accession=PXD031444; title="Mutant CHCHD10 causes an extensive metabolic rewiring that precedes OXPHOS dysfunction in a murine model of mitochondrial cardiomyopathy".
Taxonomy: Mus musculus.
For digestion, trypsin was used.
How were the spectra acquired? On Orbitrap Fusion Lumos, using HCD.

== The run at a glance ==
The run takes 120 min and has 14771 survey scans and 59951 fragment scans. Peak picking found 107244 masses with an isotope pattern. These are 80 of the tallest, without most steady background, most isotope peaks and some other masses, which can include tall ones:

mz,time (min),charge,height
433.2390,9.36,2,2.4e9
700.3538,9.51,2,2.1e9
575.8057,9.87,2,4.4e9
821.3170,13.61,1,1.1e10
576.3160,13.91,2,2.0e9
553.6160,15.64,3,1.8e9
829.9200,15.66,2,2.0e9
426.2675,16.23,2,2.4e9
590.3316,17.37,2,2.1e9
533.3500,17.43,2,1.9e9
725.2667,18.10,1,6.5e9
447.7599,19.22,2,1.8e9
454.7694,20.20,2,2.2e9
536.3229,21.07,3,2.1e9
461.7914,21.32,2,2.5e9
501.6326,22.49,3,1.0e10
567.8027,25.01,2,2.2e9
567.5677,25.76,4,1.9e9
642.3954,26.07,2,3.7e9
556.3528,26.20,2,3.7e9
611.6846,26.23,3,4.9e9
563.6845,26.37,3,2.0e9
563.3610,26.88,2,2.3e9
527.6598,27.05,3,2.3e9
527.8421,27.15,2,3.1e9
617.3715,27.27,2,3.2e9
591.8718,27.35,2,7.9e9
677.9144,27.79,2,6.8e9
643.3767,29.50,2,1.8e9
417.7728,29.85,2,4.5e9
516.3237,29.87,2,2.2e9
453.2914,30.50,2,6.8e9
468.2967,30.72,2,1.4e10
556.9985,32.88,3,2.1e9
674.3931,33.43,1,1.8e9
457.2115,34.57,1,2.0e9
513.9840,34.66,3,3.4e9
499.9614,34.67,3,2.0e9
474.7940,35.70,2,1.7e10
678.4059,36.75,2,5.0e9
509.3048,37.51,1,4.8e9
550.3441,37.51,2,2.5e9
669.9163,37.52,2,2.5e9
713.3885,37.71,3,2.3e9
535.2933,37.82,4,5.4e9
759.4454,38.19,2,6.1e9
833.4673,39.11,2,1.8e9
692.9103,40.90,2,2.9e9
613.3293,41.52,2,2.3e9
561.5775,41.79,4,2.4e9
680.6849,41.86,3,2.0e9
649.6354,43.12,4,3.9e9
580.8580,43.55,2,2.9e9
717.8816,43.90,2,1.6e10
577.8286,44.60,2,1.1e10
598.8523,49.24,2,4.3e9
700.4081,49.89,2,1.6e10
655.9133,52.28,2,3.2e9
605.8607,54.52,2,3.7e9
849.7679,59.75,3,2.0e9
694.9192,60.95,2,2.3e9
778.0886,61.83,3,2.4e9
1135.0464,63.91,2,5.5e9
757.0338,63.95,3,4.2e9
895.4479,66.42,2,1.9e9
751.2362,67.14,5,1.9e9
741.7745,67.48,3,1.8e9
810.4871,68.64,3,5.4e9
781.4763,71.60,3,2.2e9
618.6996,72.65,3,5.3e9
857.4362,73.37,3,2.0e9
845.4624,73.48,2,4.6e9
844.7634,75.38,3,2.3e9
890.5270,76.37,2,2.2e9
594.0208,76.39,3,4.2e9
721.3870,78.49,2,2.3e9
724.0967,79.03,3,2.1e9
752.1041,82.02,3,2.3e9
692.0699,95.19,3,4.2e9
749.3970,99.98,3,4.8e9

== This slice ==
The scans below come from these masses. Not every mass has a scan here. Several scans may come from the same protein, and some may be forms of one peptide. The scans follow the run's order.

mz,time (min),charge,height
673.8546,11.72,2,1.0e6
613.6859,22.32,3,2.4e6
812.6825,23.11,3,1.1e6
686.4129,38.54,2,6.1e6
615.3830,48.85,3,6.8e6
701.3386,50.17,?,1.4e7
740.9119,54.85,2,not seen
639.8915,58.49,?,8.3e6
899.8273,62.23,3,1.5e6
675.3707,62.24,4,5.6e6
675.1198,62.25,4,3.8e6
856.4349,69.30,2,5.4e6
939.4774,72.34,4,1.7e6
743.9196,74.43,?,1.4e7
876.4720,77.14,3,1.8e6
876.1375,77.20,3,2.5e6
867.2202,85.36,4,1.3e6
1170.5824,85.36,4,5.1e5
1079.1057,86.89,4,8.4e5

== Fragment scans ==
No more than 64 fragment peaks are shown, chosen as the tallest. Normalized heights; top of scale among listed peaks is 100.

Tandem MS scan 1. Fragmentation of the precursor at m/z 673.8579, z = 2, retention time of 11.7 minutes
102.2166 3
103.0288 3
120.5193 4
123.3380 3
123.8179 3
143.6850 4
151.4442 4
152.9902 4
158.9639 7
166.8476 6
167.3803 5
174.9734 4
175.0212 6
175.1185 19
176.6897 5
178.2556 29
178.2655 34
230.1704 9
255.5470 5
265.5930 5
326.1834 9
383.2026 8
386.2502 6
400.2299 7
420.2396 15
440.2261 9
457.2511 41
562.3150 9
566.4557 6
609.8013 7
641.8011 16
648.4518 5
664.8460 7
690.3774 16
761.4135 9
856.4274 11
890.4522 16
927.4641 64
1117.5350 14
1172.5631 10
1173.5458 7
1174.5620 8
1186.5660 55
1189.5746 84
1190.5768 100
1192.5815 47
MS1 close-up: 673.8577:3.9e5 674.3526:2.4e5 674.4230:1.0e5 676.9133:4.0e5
Putative peptide: [TMTpro]-DAAQAEGGPAR - very likely
Assigned peaks:
175.12 → y1
400.23 → y4
457.25 → y5
856.43 → y9
927.46 → y10
420.24 → b1
562.32 → b3
690.38 → b4
761.41 → b5
890.45 → b6
326.18 → y3-NH3
383.20 → y4-NH3
440.23 → y5-NH3
664.85 → precursor-H2O 2+

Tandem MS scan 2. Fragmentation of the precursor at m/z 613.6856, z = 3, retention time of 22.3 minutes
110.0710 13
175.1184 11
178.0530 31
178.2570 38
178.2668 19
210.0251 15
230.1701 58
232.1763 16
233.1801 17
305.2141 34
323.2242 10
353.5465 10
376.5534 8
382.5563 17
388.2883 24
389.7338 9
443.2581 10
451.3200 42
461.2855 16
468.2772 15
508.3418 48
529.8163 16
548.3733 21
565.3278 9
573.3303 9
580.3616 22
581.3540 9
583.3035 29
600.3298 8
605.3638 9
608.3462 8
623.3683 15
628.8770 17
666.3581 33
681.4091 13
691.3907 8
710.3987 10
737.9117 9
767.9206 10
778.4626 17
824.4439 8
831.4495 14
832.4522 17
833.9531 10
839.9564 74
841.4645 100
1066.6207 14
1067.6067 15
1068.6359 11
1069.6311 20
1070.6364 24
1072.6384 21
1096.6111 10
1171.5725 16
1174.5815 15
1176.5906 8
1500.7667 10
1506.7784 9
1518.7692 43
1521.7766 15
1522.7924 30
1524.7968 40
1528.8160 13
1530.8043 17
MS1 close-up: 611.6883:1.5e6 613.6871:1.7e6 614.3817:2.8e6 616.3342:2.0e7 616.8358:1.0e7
Putative peptide: [TMTpro]-YDK[TMTpro]NSDGK[TMTpro] - near certain
Assigned peaks:
451.32 → y1
508.34 → y2
623.37 → y3
710.40 → y4
824.44 → y5
628.88 → y6 2+
468.28 → b1
583.30 → b2
565.33 → b4 2+
666.36 → b6 2+
605.36 → y3-H2O
600.33 → b5-NH3 2+
305.21 → whole tag

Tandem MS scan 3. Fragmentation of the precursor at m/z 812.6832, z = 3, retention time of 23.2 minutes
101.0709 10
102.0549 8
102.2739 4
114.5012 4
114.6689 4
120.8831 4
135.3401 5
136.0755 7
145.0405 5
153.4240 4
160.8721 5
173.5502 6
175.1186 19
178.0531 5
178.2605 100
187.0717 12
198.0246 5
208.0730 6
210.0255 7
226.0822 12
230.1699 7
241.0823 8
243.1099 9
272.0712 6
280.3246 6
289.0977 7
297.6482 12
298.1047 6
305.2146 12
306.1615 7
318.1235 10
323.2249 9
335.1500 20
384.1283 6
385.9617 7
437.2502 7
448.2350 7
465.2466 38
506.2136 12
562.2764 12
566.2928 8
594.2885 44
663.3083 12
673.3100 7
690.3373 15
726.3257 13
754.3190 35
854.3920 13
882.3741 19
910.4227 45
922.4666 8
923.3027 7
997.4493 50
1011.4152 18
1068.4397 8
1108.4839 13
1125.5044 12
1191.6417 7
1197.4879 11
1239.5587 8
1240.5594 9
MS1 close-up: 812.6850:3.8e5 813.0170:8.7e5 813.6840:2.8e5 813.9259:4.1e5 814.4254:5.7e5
Putative peptide: [TMTpro]-C[Carbamidomethyl]EC[Carbamidomethyl]QEGENQSGYQNLC[Carbamidomethyl]R - near certain
Assigned peaks:
175.12 → y1
335.15 → y2
448.24 → y3
562.28 → y4
690.34 → y5
910.42 → y7
997.45 → y8
1125.50 → y9
1239.56 → y10
465.25 → b1
594.29 → b2
754.32 → b3
882.37 → b4
1011.42 → b5
1068.44 → b6
1197.49 → b7
318.12 → y2-NH3
673.31 → y5-NH3
1108.48 → y9-NH3
437.25 → a1
566.29 → a2
726.33 → a3
187.07 → internal EG
243.11 → internal NQ
289.10 → internal C[Carbamidomethyl]Q
101.07 → Imm-Q
102.05 → Imm-E
136.08 → Imm-Y
305.21 → whole tag
1240.56 → y10 isotope

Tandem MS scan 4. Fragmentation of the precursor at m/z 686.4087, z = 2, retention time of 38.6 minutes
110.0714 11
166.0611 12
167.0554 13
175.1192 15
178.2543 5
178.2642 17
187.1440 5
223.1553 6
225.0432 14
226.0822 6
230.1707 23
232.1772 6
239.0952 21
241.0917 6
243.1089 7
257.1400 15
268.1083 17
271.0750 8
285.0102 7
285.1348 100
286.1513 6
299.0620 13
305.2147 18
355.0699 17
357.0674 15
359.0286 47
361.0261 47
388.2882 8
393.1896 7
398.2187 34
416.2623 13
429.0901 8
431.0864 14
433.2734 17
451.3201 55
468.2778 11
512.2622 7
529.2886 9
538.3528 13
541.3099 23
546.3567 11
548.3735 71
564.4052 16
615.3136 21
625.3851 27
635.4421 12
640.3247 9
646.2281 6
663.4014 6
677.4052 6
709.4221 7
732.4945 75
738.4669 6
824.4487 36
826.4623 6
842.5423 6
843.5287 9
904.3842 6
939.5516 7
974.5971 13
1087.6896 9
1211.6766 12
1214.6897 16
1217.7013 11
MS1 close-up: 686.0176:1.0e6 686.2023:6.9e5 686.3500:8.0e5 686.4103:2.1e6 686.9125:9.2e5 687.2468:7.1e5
Putative peptide: FHINQPALK[TMTpro] - near certain
Assigned peaks:
451.32 → y1
564.41 → y2
635.44 → y3
732.49 → y4
974.60 → y6
1087.69 → y7
285.13 → b2
398.22 → b3
512.26 → b4
640.32 → b5
843.53 → y5-NH3
257.14 → a2
677.41 → precursor-H2O 2+
110.07 → Imm-H
305.21 → whole tag

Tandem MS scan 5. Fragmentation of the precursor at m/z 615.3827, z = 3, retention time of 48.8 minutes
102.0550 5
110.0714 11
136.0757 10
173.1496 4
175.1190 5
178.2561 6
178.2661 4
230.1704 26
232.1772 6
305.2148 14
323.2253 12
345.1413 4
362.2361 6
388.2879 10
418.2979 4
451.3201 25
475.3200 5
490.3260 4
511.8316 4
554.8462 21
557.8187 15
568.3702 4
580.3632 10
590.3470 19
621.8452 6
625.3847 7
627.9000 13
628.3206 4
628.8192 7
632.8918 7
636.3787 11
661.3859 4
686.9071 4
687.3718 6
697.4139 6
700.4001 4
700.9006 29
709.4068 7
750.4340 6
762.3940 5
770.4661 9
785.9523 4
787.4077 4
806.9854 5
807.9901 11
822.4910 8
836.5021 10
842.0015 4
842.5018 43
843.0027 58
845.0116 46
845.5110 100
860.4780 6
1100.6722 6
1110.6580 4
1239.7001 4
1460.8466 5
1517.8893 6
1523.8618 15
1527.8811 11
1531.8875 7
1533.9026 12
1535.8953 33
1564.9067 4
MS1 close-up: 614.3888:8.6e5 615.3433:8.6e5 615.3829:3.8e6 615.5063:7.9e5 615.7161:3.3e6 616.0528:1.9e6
Putative peptide: [TMTpro]-GLDK[TMTpro]LEEK[TMTpro] - very likely
Assigned peaks:
451.32 → y1
580.36 → y2
709.41 → y3
822.49 → y4
627.90 → y5 2+
362.24 → b1
475.32 → b2
590.35 → b3
511.83 → b4 2+
568.37 → b5 2+
632.89 → b6 2+
697.41 → b7 2+
102.06 → Imm-E
305.21 → whole tag

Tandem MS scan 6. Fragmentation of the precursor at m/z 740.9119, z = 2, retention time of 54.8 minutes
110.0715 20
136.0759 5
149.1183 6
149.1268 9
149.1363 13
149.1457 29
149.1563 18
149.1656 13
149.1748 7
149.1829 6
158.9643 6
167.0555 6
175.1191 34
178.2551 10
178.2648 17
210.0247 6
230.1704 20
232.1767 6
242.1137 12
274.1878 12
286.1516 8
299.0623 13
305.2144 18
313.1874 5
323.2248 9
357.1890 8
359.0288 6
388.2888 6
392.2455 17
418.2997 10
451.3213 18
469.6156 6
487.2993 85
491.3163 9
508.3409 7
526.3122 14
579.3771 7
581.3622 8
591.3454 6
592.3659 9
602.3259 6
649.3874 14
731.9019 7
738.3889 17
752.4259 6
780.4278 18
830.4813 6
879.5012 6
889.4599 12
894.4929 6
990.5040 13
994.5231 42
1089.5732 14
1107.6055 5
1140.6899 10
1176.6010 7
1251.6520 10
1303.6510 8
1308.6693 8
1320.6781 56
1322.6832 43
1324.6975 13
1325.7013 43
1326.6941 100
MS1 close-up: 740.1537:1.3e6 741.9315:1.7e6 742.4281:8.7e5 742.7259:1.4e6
Putative peptide: [TMTpro]-SVTGMVDLAQR - near certain
Assigned peaks:
175.12 → y1
487.30 → y4
602.33 → y5
889.46 → y8
990.50 → y9
1089.57 → y10
392.25 → b1
491.32 → b2
592.37 → b3
649.39 → b4
780.43 → b5
879.50 → b6
994.52 → b7
1107.61 → b8
286.15 → y2-NH3
357.19 → y3-NH3
752.43 → a5
731.90 → precursor-H2O 2+
313.19 → internal LAQ
305.21 → whole tag

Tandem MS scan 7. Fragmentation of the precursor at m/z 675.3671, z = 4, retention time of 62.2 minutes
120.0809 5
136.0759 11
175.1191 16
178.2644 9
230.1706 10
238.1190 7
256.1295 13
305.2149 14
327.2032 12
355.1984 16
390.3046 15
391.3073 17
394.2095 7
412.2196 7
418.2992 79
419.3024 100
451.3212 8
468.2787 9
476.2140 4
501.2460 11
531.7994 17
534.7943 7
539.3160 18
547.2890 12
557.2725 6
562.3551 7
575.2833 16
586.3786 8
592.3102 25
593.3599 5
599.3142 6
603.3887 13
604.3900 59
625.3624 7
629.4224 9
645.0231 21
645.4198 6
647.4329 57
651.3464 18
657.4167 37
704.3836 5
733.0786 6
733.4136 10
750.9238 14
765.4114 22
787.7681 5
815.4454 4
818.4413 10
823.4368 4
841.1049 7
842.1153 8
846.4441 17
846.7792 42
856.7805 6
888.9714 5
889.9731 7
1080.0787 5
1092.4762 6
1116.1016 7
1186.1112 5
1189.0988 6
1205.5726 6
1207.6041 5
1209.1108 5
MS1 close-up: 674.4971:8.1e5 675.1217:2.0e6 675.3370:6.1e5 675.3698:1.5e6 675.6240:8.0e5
Putative peptide: [TMTpro]-YAPEFREPLIDK[TMTpro]EYYR isolated at M+1 - near certain
Assigned peaks:
175.12 → y1
501.25 → y3
531.80 → y5 2+
750.92 → y9 2+
815.45 → y10 2+
645.02 → y12 3+
1080.08 → y14 2+
468.28 → b1
539.32 → b2
765.41 → b4
534.79 → b6 2+
599.31 → b7 2+
704.38 → b9 2+
818.44 → b11 2+
733.08 → b13 3+
120.08 → Imm-F
136.08 → Imm-Y
305.21 → whole tag
733.41 → b13 3+ isotope

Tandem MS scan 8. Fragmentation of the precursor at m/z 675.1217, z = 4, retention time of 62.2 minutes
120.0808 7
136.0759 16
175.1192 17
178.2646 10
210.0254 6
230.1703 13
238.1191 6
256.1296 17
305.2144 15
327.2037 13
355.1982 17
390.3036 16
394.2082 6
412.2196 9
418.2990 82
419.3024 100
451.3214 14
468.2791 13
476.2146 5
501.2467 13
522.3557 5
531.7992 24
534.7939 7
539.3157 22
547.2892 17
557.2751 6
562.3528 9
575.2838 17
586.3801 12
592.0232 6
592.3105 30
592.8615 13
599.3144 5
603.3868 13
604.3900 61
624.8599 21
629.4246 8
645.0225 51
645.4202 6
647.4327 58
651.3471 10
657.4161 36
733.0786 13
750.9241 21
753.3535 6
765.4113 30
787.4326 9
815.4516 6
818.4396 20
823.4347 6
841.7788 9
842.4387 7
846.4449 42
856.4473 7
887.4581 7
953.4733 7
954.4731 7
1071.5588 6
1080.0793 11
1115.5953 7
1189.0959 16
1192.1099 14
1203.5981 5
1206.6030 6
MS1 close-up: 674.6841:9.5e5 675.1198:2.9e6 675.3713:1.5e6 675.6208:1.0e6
Putative peptide: [TMTpro]-YAPEFREPLIDK[TMTpro]EYYR - near certain
Assigned peaks:
175.12 → y1
501.25 → y3
531.80 → y5 2+
750.92 → y9 2+
815.45 → y10 2+
645.02 → y12 3+
1080.08 → y14 2+
1115.60 → y15 2+
468.28 → b1
539.32 → b2
765.41 → b4
534.79 → b6 2+
599.31 → b7 2+
818.44 → b11 2+
733.08 → b13 3+
787.43 → b14 3+
841.78 → b15 3+
1071.56 → y14-NH3 2+
120.08 → Imm-F
136.08 → Imm-Y
305.21 → whole tag

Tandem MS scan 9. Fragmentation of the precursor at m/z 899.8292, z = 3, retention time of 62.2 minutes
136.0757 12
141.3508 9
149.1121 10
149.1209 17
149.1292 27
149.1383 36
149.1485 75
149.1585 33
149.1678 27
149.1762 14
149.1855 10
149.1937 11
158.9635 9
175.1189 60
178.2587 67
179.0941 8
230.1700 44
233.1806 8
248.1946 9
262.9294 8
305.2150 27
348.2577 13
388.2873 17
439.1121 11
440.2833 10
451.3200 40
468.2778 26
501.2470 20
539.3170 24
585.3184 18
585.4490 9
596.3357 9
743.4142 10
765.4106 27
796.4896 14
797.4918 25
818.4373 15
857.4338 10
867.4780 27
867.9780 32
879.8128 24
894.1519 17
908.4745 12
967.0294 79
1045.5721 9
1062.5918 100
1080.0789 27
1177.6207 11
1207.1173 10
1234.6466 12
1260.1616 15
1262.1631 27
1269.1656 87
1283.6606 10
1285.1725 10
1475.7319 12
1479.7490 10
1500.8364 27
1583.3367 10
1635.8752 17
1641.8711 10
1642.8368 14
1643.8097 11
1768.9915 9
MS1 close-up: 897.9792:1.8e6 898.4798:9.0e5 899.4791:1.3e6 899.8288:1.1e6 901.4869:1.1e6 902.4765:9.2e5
Same neutral mass as scan 8, in a different charge state and at about the same time. Recurring here: scan 8's b1, b2, b4, b11 2+, y1, y3 and y14 2+.
Putative peptide: [TMTpro]-YAPEFREPLIDK[TMTpro]EYYR - very likely
Assigned peaks:
175.12 → y1
501.25 → y3
1062.59 → y5
1177.62 → y6
1500.84 → y9
967.03 → y12 2+
1080.08 → y14 2+
468.28 → b1
539.32 → b2
765.41 → b4
1635.88 → b11
818.44 → b11 2+
1262.16 → b15 2+
1045.57 → y5-NH3
440.28 → a1
894.15 → precursor-NH3 3+
136.08 → Imm-Y
305.22 → whole tag

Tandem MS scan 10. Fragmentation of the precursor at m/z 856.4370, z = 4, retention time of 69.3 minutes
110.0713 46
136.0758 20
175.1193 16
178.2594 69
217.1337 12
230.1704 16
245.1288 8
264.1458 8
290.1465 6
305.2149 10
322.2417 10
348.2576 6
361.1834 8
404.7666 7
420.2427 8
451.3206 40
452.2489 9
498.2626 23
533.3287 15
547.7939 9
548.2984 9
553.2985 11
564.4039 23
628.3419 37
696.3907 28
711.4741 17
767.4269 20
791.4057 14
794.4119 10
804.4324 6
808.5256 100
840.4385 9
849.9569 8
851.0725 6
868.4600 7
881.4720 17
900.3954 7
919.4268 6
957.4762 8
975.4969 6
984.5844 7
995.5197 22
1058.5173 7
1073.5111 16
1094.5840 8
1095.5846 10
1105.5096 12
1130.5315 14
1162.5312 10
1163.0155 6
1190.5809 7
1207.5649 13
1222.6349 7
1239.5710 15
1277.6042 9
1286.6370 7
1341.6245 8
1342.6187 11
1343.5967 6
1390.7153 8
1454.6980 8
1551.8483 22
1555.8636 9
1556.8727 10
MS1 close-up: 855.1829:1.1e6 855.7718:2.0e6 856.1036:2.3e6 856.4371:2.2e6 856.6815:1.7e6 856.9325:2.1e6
Putative peptide: not identified

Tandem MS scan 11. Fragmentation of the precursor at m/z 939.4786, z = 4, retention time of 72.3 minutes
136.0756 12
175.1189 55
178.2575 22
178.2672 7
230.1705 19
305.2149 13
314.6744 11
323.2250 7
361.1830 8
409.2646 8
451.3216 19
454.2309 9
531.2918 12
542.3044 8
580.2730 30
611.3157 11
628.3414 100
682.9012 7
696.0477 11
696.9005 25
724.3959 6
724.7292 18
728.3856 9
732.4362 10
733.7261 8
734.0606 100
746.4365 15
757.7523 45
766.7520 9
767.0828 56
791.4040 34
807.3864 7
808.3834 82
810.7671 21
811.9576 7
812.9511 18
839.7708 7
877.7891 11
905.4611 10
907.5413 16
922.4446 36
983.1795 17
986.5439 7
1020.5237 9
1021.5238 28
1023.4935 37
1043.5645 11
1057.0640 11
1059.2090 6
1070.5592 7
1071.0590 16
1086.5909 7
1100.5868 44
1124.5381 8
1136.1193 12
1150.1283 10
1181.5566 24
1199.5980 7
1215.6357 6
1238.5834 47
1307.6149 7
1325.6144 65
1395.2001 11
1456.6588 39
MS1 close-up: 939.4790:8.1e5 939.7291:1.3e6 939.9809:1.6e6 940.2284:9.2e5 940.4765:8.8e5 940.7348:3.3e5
Putative peptide: [TMTpro]-C[Carbamidomethyl]DIDIRK[TMTpro]DLYANNVMSGGTTMYPGIADR - near certain
Assigned peaks:
175.12 → y1
361.18 → y3
531.29 → y5
628.34 → y6
314.67 → y6 2+
791.40 → y7
922.44 → y8
1023.49 → y9
1124.54 → y10
1181.56 → y11
1238.58 → y12
1325.61 → y13
1456.66 → y14
983.18 → y24 3+
1021.52 → y25 3+
1059.21 → y26 3+
580.27 → b2
808.38 → b4
812.95 → b8 2+
542.30 → b8 3+
986.54 → b11 2+
1043.56 → b12 2+
696.05 → b12 3+
1100.59 → b13 2+
734.06 → b13 3+
1150.13 → b14 2+
767.08 → b14 3+
1215.64 → b15 2+
810.77 → b15 3+
839.77 → b16 3+
877.79 → b18 3+
611.32 → y6-NH3
1307.61 → y13-H2O
746.44 → b7-H2O 2+
454.23 → internal PGIAD
136.08 → Imm-Y
305.21 → whole tag

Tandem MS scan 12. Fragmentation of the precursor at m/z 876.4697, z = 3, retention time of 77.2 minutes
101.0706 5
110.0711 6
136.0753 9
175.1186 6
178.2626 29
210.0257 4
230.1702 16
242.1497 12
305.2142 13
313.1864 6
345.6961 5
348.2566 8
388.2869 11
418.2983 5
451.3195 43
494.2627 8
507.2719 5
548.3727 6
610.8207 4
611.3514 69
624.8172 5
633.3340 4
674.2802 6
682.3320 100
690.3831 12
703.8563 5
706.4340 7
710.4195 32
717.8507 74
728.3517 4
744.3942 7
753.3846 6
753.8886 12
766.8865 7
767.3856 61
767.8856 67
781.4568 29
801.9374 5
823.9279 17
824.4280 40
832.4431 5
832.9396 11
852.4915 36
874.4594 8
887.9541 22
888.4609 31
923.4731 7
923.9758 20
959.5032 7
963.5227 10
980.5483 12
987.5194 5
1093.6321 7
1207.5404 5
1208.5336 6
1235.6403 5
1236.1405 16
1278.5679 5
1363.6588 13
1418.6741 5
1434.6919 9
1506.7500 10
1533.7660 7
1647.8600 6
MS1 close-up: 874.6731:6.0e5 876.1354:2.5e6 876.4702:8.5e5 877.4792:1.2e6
Putative peptide: [TMTpro]-NRDAPEGGFDAVLQAAVC[Carbamidomethyl]K[TMTpro] isolated at M+1 - near certain
Assigned peaks:
451.32 → y1
611.35 → y2
710.42 → y3
781.46 → y4
852.49 → y5
980.55 → y6
1093.63 → y7
690.38 → b3
345.70 → b3 2+
987.52 → b6
494.26 → b6 2+
624.82 → b9 2+
1363.66 → b10
682.33 → b10 2+
1434.69 → b11
717.85 → b11 2+
1533.77 → b12
767.39 → b12 2+
823.93 → b13 2+
887.95 → b14 2+
923.47 → b15 2+
963.52 → y6-NH3
744.39 → b4-NH3
242.15 → internal LQ
313.19 → internal LQA
101.07 → Imm-Q
305.21 → whole tag
767.89 → b12 2+ isotope
824.43 → b13 2+ isotope
888.46 → b14 2+ isotope
923.98 → b15 2+ isotope

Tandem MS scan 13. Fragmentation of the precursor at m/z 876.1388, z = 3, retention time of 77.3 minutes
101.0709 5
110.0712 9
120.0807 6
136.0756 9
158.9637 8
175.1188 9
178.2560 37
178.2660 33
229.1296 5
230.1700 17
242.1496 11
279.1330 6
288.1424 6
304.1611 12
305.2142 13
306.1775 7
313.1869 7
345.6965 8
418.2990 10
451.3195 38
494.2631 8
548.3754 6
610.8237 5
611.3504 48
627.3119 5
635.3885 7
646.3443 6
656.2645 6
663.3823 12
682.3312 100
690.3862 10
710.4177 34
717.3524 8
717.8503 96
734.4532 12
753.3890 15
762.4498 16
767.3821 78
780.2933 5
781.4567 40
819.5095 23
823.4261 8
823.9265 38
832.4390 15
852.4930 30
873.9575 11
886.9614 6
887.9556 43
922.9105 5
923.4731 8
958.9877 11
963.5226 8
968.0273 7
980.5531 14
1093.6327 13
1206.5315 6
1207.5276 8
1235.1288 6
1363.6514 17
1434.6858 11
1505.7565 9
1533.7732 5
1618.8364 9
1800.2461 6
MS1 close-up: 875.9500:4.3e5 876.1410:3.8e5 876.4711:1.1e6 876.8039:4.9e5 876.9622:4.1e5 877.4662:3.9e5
Putative peptide: [TMTpro]-NRDAPEGGFDAVLQAAVC[Carbamidomethyl]K[TMTpro] - near certain
Assigned peaks:
451.32 → y1
611.35 → y2
306.18 → y2 2+
710.42 → y3
781.46 → y4
852.49 → y5
980.55 → y6
1093.63 → y7
646.34 → y16 3+
690.39 → b3
345.70 → b3 2+
494.26 → b6 2+
1363.65 → b10
682.33 → b10 2+
1434.69 → b11
717.85 → b11 2+
1533.77 → b12
767.38 → b12 2+
823.93 → b13 2+
887.96 → b14 2+
923.47 → b15 2+
958.99 → b16 2+
963.52 → y6-NH3
1505.76 → a12
242.15 → internal LQ
313.19 → internal LQA
101.07 → Imm-Q
120.08 → Imm-F
305.21 → whole tag

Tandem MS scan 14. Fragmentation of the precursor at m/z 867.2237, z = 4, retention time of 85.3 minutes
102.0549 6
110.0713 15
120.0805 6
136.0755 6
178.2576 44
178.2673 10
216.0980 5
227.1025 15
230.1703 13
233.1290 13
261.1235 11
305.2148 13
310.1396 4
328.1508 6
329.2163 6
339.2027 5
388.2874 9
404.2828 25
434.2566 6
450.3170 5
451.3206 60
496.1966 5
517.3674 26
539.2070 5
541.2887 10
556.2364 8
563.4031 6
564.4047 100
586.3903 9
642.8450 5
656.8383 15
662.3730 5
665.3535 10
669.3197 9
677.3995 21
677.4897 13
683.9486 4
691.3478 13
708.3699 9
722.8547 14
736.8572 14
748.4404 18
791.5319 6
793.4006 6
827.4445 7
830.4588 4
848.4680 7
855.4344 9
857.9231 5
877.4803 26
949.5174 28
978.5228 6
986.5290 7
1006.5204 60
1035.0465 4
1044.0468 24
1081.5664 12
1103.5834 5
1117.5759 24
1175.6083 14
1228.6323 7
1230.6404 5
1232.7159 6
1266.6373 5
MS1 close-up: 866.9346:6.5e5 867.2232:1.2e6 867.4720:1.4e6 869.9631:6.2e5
Putative peptide: [TMTpro]-VIC[Carbamidomethyl]AEEPYIC[Carbamidomethyl]K[TMTpro]DFPETNNILK[TMTpro] - near certain
Assigned peaks:
451.32 → y1
564.40 → y2
677.49 → y3
791.53 → y4
1232.72 → y8
404.28 → b1
517.37 → b2
677.40 → b3
748.44 → b4
877.48 → b5
1006.52 → b6
1103.58 → b7
1266.64 → b8
986.53 → b11 2+
1044.05 → b12 2+
1117.58 → b13 2+
1230.64 → b15 2+
1035.05 → b12-H2O 2+
978.52 → a6
216.10 → internal TN
227.10 → internal EP
233.13 → internal PY-CO
261.12 → internal PY
310.14 → internal PET-H2O
328.15 → internal PET
556.24 → internal PETNN
669.32 → internal PETNNI
708.37 → internal C[Carbamidomethyl]K[TMTpro]D
855.43 → internal C[Carbamidomethyl]K[TMTpro]DF
1081.57 → internal PYIC[Carbamidomethyl]K[TMTpro]D
102.05 → Imm-E
120.08 → Imm-F
136.08 → Imm-Y
305.21 → whole tag

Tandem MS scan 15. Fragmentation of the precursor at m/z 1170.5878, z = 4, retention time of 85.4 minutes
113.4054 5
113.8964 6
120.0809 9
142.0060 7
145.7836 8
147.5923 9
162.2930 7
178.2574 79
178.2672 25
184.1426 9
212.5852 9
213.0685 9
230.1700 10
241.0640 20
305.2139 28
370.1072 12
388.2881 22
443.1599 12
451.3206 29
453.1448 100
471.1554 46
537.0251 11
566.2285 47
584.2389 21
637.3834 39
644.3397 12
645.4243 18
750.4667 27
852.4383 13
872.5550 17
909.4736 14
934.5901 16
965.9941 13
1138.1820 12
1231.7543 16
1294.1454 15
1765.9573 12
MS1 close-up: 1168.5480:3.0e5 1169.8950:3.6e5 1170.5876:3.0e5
Putative peptide: [TMTpro]-LGGLVQPHDGQC[Carbamidomethyl]HLNEANEYTASNQMDYPSLALLGEK[TMTpro] isolated at M+1 - likely
Assigned peaks:
451.32 → y1
637.38 → y3
750.47 → y4
934.59 → y6
1231.75 → y9
645.42 → b4
872.56 → b6
852.44 → b13 2+
965.99 → b15 2+
644.34 → b15 3+
305.21 → whole tag

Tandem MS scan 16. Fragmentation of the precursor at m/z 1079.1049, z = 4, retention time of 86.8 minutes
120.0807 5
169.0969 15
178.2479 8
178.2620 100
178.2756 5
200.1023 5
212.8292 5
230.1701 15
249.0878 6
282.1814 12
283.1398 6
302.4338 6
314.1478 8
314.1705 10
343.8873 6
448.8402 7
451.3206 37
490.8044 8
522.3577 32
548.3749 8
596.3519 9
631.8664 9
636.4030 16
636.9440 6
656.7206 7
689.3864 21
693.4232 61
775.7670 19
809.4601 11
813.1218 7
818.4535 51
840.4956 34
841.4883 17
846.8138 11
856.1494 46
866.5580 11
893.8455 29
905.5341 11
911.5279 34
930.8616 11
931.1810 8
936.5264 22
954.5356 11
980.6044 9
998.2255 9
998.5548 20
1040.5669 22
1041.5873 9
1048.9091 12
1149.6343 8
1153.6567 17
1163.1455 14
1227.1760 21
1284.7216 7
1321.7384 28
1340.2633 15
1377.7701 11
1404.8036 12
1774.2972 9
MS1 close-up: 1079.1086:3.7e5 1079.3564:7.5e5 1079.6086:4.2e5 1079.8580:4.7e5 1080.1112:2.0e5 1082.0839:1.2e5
Putative peptide: no confident match
A peptide near this m/z would explain some peaks: [TMTpro]-K[TMTpro]ENPNANK[TMTpro]GTLEDQIIQANPALEAFGNAK[TMTpro], charge 4, m/z 1078.86; its peaks: y1 451.32, y2 522.36, y3 636.40, y4 693.42, y5 840.50, b2 866.56, y6 911.53, b3 980.60, y7 1040.57, y8 1153.66, y10 1321.74

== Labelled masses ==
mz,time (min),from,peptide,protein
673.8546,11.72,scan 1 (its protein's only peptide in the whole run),[TMTpro]-DAAQAEGGPAR,Noa1 (rests on one peptide)
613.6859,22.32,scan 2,[TMTpro]-YDK[TMTpro]NSDGK[TMTpro],Calb2
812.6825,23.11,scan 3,[TMTpro]-C[Carbamidomethyl]EC[Carbamidomethyl]QEGENQSGYQNLC[Carbamidomethyl]R,Itgb5
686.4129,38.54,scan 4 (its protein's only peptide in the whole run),FHINQPALK[TMTpro],Atad1 (rests on one peptide)
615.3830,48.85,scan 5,[TMTpro]-GLDK[TMTpro]LEEK[TMTpro],Plin5
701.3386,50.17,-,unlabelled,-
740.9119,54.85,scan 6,[TMTpro]-SVTGMVDLAQR,Plin5
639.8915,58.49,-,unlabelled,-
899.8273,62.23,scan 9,[TMTpro]-YAPEFREPLIDK[TMTpro]EYYR,Mrps7
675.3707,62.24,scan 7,[TMTpro]-YAPEFREPLIDK[TMTpro]EYYR isolated at M+1,Mrps7
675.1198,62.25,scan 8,[TMTpro]-YAPEFREPLIDK[TMTpro]EYYR,Mrps7
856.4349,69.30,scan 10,unlabelled,-
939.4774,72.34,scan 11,[TMTpro]-C[Carbamidomethyl]DIDIRK[TMTpro]DLYANNVMSGGTTMYPGIADR,Acta1
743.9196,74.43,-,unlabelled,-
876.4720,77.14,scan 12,[TMTpro]-NRDAPEGGFDAVLQAAVC[Carbamidomethyl]K[TMTpro] isolated at M+1,Itgb5
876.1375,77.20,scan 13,[TMTpro]-NRDAPEGGFDAVLQAAVC[Carbamidomethyl]K[TMTpro],Itgb5
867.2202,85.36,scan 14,[TMTpro]-VIC[Carbamidomethyl]AEEPYIC[Carbamidomethyl]K[TMTpro]DFPETNNILK[TMTpro],Gmps
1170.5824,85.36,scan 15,[TMTpro]-LGGLVQPHDGQC[Carbamidomethyl]HLNEANEYTASNQMDYPSLALLGEK[TMTpro] isolated at M+1 (uncertain),"Itgb5, if the peptide is right"
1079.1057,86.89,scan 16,unlabelled,-

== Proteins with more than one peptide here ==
- Scans 3, 12 and 13: 2 peptides of Integrin beta-5 (Itgb5, O70309). These scans cover residues 242-260 and 498-514 of its 798 residues. Scan 15 may belong here too.
- Scans 5 and 6: 2 peptides of Perilipin-5 (Plin5, Q8BVZ1). These scans cover residues 111-118 and 140-150 of its 463 residues.